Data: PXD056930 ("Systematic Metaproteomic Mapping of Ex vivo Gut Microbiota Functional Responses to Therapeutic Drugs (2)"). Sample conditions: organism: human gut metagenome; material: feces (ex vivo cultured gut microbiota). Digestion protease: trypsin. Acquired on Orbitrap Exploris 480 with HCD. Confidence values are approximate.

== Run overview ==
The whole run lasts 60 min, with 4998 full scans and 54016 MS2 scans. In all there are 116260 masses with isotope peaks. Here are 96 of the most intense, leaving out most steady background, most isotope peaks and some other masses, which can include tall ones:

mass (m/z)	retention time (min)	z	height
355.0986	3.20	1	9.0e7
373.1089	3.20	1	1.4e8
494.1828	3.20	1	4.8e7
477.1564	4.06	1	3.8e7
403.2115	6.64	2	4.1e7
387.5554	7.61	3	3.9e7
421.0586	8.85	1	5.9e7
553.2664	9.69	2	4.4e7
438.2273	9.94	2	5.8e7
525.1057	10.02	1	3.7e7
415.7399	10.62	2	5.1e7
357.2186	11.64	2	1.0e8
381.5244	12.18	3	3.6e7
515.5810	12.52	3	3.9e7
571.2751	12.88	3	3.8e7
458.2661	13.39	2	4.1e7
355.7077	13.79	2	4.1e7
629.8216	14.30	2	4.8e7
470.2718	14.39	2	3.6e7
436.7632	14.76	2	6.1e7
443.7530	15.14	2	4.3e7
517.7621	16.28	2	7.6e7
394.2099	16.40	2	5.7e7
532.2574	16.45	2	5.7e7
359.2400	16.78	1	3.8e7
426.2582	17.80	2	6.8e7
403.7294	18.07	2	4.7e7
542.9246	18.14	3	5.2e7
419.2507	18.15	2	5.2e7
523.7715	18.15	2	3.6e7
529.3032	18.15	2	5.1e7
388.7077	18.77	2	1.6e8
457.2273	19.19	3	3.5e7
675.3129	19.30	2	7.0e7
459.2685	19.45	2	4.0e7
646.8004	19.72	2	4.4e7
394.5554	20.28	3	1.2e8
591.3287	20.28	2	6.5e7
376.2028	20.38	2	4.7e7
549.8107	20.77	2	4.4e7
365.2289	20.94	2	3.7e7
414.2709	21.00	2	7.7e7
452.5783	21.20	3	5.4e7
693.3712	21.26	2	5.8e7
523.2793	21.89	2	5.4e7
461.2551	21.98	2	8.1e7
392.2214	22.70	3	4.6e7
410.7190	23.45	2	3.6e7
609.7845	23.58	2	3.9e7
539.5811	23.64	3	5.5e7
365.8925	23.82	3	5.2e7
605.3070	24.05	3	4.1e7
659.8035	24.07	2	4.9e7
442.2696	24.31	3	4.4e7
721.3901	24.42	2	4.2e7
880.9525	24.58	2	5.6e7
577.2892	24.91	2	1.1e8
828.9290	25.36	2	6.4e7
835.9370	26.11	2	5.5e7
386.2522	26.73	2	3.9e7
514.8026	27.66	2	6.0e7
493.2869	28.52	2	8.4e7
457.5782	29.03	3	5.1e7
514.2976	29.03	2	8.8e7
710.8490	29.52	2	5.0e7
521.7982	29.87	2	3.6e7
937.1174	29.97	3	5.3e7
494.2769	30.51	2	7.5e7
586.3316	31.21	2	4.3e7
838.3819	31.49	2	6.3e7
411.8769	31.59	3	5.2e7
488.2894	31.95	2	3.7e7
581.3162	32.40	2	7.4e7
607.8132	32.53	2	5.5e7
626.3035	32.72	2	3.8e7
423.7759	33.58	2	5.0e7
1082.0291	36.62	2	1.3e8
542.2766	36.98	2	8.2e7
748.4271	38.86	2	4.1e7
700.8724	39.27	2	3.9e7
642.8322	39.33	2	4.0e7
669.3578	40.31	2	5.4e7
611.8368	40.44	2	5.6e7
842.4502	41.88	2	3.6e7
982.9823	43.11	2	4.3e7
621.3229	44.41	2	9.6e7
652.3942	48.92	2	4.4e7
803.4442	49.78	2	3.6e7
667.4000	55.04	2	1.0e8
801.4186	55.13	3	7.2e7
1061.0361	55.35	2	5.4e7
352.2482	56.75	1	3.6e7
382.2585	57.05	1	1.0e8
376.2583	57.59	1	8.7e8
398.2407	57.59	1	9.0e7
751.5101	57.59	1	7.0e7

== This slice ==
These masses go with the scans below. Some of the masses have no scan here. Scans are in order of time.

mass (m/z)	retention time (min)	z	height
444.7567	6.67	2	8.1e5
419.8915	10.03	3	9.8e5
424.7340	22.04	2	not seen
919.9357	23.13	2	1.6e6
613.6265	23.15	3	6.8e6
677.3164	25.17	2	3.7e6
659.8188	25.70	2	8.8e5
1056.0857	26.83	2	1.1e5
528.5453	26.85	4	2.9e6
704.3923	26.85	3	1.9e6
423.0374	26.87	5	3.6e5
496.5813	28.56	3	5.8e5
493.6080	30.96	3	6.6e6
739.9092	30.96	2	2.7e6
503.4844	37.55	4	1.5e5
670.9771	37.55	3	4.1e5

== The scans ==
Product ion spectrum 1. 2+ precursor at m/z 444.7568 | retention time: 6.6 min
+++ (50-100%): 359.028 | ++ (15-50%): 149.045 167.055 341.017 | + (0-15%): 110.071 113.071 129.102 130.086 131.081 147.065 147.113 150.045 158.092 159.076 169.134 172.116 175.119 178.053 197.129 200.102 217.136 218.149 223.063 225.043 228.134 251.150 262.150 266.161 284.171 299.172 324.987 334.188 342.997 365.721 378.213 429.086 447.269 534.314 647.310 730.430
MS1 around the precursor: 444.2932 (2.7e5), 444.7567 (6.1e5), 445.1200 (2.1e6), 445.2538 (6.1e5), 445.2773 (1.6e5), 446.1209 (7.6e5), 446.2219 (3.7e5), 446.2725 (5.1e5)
Fragment ions: [(147.113, "y1 +K"), (284.171, "y2 +H"), (534.314, "y4 +HI"), (730.430, "y6 +PV"), (365.721, "y6²⁺"), (159.076, "b2 +GT"), (129.102, "y1-H2O"), (130.086, "y1-NH3"), (266.161, "y2-H2O"), (131.081, "a2"), (228.134, "a3"), (110.071, "immonium H")]
Best candidate: GTPVHIHK
Probability correct: 0.70
Other possibilities: anything else (prob. 0.30)

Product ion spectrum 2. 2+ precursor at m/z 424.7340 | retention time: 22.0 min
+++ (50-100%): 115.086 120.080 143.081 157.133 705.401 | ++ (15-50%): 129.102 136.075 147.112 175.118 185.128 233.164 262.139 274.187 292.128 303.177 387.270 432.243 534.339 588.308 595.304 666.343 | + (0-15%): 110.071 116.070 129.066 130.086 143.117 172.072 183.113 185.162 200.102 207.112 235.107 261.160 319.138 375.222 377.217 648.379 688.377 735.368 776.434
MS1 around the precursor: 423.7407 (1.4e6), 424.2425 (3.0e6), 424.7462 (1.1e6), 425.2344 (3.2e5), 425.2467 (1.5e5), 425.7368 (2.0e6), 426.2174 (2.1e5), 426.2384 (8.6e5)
Fragment ions: [(175.118, "y1 +R"), (303.177, "y2 +Q"), (588.308, "y5 +AVD"), (261.160, "b2 +LF"), (233.164, "a2"), (120.080, "immonium F")]
Best candidate: LFAVDQR
Probability correct: 0.65
Other possibilities: anything else (prob. 0.35)
Probably mixed in: AAGNFIVR (2+), giving b2 143.081, b3 200.102, y2 274.187, y3 387.270, y4 534.339, y5 648.379, y6 705.401, y7 776.434

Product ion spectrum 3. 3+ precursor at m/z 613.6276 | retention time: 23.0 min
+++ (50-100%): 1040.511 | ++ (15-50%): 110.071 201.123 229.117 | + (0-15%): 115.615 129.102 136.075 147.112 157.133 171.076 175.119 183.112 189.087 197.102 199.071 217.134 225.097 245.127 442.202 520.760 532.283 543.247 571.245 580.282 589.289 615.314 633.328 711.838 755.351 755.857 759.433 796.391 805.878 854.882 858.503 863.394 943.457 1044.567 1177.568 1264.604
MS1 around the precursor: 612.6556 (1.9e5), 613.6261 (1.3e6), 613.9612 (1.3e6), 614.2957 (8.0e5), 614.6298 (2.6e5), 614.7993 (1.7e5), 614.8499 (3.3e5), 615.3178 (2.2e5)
Fragment ions: [(175.119, "y1 +R"), (532.283, "y5"), (633.328, "y6 +T"), (796.391, "y7 +Y"), (943.457, "y8 +F"), (1040.511, "y9 +P"), (520.760, "y9²⁺"), (1177.568, "y10 +H"), (589.289, "y10²⁺"), (1264.604, "y11 +S"), (711.838, "y13²⁺ +SA"), (755.351, "y14²⁺ +S"), (805.878, "y15²⁺ +T"), (863.394, "y16²⁺ +D"), (229.117, "b2 +LD"), (615.314, "y6-H2O"), (580.282, "y10-H2O²⁺"), (854.882, "y16-NH3²⁺"), (201.123, "a2"), (171.076, "int. TS-H2O"), (189.087, "int. TS"), (197.102, "int. SH-CO"), (217.134, "int. PF-CO"), (225.097, "int. SH"), (245.127, "int. PF"), (110.071, "immonium H"), (136.075, "immonium Y"), (755.857, "y14²⁺ M+1")]
Best candidate: LDTSSASHPFYTGAQTR
Probability correct: 0.99

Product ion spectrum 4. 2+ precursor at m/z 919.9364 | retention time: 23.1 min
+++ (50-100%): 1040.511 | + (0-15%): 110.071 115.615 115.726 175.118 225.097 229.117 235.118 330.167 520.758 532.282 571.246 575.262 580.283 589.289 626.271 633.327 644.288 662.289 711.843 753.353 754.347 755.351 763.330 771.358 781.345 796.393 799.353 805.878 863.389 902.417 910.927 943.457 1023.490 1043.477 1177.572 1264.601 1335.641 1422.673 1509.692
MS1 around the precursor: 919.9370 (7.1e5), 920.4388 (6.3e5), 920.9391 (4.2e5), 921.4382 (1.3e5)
Same neutral mass as scan 3, at another charge and at about the same time. The peaks in common include that scan's y9²⁺, y10, y10²⁺, y11, y13²⁺, y14²⁺, y15²⁺ and y16²⁺.
Fragment ions: [(175.118, "y1 +R"), (532.282, "y5"), (633.327, "y6 +T"), (796.393, "y7 +Y"), (943.457, "y8 +F"), (1040.511, "y9 +P"), (520.758, "y9²⁺"), (1177.572, "y10 +H"), (589.289, "y10²⁺"), (1264.601, "y11 +S"), (1335.641, "y12 +A"), (1422.673, "y13 +S"), (711.843, "y13²⁺"), (1509.692, "y14 +S"), (755.351, "y14²⁺"), (805.878, "y15²⁺ +T"), (863.389, "y16²⁺ +D"), (229.117, "b2 +LD"), (330.167, "b3 +T"), (575.262, "b6 +SSA"), (662.289, "b7 +S"), (799.353, "b8 +H"), (1043.477, "b10 +PF"), (1023.490, "y9-NH3"), (580.283, "y10-H2O²⁺"), (644.288, "b7-H2O"), (781.345, "b8-H2O"), (771.358, "a8"), (910.927, "prec-H2O²⁺"), (225.097, "int. SH"), (235.118, "int. HP"), (110.071, "immonium H")]
Best candidate: LDTSSASHPFYTGAQTR
Probability correct: 0.99

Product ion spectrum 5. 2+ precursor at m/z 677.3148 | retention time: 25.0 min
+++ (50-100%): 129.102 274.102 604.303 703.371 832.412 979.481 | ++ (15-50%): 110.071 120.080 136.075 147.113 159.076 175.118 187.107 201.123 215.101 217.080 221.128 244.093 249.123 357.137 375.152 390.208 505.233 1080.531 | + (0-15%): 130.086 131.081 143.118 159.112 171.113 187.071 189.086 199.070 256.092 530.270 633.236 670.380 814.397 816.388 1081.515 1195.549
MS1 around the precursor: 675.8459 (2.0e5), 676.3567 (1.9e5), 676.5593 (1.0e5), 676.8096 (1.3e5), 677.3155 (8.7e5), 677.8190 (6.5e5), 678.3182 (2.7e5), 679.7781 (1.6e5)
Fragment ions: [(175.118, "y1 +R"), (390.208, "y3 +TN"), (505.233, "y4 +D"), (604.303, "y5 +V"), (703.371, "y6 +V"), (832.412, "y7 +E"), (979.481, "y8 +F"), (1080.531, "y9 +T"), (1195.549, "y10 +D"), (159.076, "b2 +TG"), (274.102, "b3 +D"), (375.152, "b4 +T"), (814.397, "y7-H2O"), (256.092, "b3-H2O"), (357.137, "b4-H2O"), (131.081, "a2"), (187.107, "int. VD-CO"), (189.086, "int. DT-CO"), (199.070, "int. DT-H2O"), (215.101, "int. VD"), (217.080, "int. DT"), (221.128, "int. TF-CO"), (249.123, "int. TF"), (120.080, "immonium F")]
Best candidate: TGDTFEVVDTNR
Probability correct: 0.99

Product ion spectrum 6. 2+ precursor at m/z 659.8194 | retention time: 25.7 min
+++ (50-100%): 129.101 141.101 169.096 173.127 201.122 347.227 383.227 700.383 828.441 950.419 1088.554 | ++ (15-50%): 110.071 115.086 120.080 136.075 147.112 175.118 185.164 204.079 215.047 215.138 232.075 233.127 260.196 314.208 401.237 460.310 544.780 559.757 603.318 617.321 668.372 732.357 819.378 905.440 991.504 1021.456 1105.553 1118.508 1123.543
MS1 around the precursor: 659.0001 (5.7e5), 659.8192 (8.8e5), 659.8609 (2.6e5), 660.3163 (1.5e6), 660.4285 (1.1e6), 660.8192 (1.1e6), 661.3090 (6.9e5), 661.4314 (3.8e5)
Fragment ions: [(175.118, "y1 +R"), (617.321, "y5"), (819.378, "y7 +SD"), (950.419, "y8 +M"), (1021.456, "y9 +A"), (1118.508, "y10 +P"), (559.757, "y10²⁺"), (201.122, "b2 +TV"), (173.127, "a2")]
Best candidate: TVPAMSDAELER
Probability correct: 0.99

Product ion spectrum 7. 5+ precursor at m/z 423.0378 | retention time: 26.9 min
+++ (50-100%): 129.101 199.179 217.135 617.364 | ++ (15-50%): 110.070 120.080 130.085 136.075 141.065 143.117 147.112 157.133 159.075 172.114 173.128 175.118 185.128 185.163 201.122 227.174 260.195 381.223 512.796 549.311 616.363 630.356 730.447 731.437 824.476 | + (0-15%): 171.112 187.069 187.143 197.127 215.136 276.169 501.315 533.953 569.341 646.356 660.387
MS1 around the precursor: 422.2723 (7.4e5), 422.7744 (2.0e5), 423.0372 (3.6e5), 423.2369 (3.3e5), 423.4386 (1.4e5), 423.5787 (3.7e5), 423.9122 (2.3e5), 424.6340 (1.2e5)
Fragment ions: [(147.112, "y1 +K"), (533.953, "y14³⁺"), (171.112, "b2 +LG"), (129.101, "y1-H2O"), (130.085, "y1-NH3"), (143.117, "a2"), (110.070, "immonium H")]
Best candidate: LGELVATHVIPRPHTDVEK
Probability correct: 0.60
Other possibilities: anything else (prob. 0.40)

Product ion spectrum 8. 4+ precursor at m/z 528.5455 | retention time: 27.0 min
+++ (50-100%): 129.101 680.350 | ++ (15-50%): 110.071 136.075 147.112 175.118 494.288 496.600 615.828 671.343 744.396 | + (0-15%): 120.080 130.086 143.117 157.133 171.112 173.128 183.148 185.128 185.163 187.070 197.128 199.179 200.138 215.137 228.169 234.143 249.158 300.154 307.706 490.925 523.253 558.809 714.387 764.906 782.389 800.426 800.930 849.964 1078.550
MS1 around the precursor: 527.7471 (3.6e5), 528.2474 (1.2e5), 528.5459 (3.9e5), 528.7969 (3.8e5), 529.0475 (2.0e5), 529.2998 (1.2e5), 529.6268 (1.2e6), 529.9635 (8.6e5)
Fragment ions: [(147.112, "y1 +K"), (1078.550, "y9"), (714.387, "y12²⁺ +HVI"), (764.906, "y13²⁺ +T"), (800.426, "y14²⁺ +A"), (849.964, "y15²⁺ +V"), (171.112, "b2 +LG"), (300.154, "b3 +E"), (129.101, "y1-H2O"), (130.086, "y1-NH3"), (143.117, "a2"), (110.071, "immonium H"), (800.930, "y14²⁺ M+1")]
Best candidate: LGELVATHVIPRPHTDVEK
Probability correct: 0.90

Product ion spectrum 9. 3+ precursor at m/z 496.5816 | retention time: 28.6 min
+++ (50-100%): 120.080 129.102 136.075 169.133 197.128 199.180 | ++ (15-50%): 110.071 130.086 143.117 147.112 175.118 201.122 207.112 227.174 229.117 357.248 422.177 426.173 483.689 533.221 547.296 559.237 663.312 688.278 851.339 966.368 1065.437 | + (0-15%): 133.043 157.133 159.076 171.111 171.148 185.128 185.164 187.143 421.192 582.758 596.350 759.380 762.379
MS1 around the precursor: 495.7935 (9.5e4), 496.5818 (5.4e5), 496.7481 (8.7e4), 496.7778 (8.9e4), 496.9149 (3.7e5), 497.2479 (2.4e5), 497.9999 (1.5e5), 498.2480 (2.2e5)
Fragment ions: [(175.118, "y1 +R"), (422.177, "y3 +C[Carbamidomethyl]S"), (559.237, "y4 +H"), (688.278, "y5 +E"), (851.339, "y6 +Y"), (426.173, "y6²⁺"), (966.368, "y7 +D"), (483.689, "y7²⁺"), (1065.437, "y8 +V"), (533.221, "y8²⁺"), (582.758, "y9²⁺ +V"), (421.192, "y10³⁺ +P"), (227.174, "b2 +LL"), (199.180, "a2"), (169.133, "int. PV-CO"), (197.128, "int. PV"), (110.071, "immonium H"), (133.043, "immonium C(cam)"), (136.075, "immonium Y")]
Best candidate: LLPVVDYEHC[Carbamidomethyl]SR
Probability correct: 0.99

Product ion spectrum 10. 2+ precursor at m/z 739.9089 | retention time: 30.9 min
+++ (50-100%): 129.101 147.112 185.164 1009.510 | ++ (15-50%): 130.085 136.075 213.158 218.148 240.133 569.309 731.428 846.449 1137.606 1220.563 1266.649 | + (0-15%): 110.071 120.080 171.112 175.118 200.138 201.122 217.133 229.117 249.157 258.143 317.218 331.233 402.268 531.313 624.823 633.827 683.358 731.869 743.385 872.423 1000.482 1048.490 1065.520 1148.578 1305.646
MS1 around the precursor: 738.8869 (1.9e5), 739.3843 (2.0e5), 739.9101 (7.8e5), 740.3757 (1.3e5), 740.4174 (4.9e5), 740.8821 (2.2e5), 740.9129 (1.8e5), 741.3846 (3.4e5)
Fragment ions: [(147.112, "y1 +K"), (218.148, "y2 +A"), (331.233, "y3 +L"), (402.268, "y4 +A"), (531.313, "y5 +E"), (731.428, "y7 +SL"), (846.449, "y8 +D"), (1009.510, "y9 +Y"), (1137.606, "y10 +K"), (569.309, "y10²⁺"), (1266.649, "y11 +E"), (633.827, "y11²⁺"), (683.358, "y12²⁺ +V"), (213.158, "b2 +IV"), (1148.578, "b10"), (129.101, "y1-H2O"), (130.085, "y1-NH3"), (200.138, "y2-H2O"), (201.122, "y2-NH3"), (624.823, "y11-H2O²⁺"), (185.164, "a2"), (229.117, "int. VE"), (240.133, "int. EK-H2O"), (258.143, "int. EK"), (136.075, "immonium Y")]
Best candidate: IVEKYDSLEALAK
Probability correct: 0.99

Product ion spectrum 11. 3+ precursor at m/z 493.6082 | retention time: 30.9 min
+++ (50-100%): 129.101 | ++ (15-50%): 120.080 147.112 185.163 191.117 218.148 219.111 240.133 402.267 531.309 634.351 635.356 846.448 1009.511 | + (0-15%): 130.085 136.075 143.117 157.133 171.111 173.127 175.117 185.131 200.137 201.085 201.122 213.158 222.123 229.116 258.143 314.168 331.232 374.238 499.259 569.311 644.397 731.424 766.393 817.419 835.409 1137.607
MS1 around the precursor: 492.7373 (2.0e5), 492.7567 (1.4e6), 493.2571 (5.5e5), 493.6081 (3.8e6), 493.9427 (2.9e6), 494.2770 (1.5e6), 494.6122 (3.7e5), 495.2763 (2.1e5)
The same neutral mass as scan 10, in a different charge state and at about the same time. Recurring here: that scan's y3, y4, y5, y7, y8, y9, y10 and y10²⁺.
Fragment ions: [(147.112, "y1 +K"), (218.148, "y2 +A"), (331.232, "y3 +L"), (402.267, "y4 +A"), (531.309, "y5 +E"), (644.397, "y6 +L"), (731.424, "y7 +S"), (846.448, "y8 +D"), (1009.511, "y9 +Y"), (1137.607, "y10 +K"), (569.311, "y10²⁺"), (213.158, "b2 +IV"), (835.409, "b7"), (129.101, "y1-H2O"), (130.085, "y1-NH3"), (200.137, "y2-H2O"), (201.122, "y2-NH3"), (185.163, "a2"), (201.085, "int. EA"), (229.116, "int. VE"), (240.133, "int. EK-H2O"), (258.143, "int. EK"), (314.168, "int. LEA"), (136.075, "immonium Y")]
Best candidate: IVEKYDSLEALAK
Probability correct: 0.99

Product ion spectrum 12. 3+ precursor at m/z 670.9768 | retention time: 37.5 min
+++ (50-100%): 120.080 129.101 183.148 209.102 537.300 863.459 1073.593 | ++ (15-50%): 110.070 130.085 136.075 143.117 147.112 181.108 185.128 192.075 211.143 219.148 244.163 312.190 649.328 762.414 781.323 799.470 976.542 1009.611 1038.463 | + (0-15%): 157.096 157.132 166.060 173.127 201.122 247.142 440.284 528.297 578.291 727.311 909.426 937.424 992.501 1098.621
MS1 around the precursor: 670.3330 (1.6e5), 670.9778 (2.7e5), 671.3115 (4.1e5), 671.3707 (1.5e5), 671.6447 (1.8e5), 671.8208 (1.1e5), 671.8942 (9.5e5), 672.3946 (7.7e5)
Fragment ions: [(147.112, "y1 +K"), (781.323, "y7"), (909.426, "y8 +K"), (1038.463, "y9 +E"), (209.102, "b2 +AH"), (727.311, "b7"), (129.101, "y1-H2O"), (130.085, "y1-NH3"), (201.122, "y2-NH3"), (181.108, "a2"), (110.070, "immonium H"), (120.080, "immonium F")]
Best candidate: AHFDAGQFVEKFDDEGAK
Probability correct: 0.90
Probably mixed in: VGLPITLAQM[Oxidation]GVK (2+), giving b2 157.096, y5 578.291, y6 649.328, y7 762.414, y8 863.459, y9 976.542, y10 1073.593

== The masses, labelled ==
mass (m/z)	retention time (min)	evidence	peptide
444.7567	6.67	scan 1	GTPVHIHK (uncertain)
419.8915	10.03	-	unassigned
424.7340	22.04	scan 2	LFAVDQR (uncertain)
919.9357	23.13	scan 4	LDTSSASHPFYTGAQTR
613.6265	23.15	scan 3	LDTSSASHPFYTGAQTR
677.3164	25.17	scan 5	TGDTFEVVDTNR
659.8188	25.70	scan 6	TVPAMSDAELER
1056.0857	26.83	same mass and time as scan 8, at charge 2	LGELVATHVIPRPHTDVEK
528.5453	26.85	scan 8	LGELVATHVIPRPHTDVEK
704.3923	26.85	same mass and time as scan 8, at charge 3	LGELVATHVIPRPHTDVEK
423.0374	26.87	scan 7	LGELVATHVIPRPHTDVEK (uncertain)
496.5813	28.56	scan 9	LLPVVDYEHC[Carbamidomethyl]SR
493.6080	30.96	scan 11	IVEKYDSLEALAK
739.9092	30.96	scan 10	IVEKYDSLEALAK
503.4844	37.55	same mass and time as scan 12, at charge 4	AHFDAGQFVEKFDDEGAK
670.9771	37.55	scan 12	AHFDAGQFVEKFDDEGAK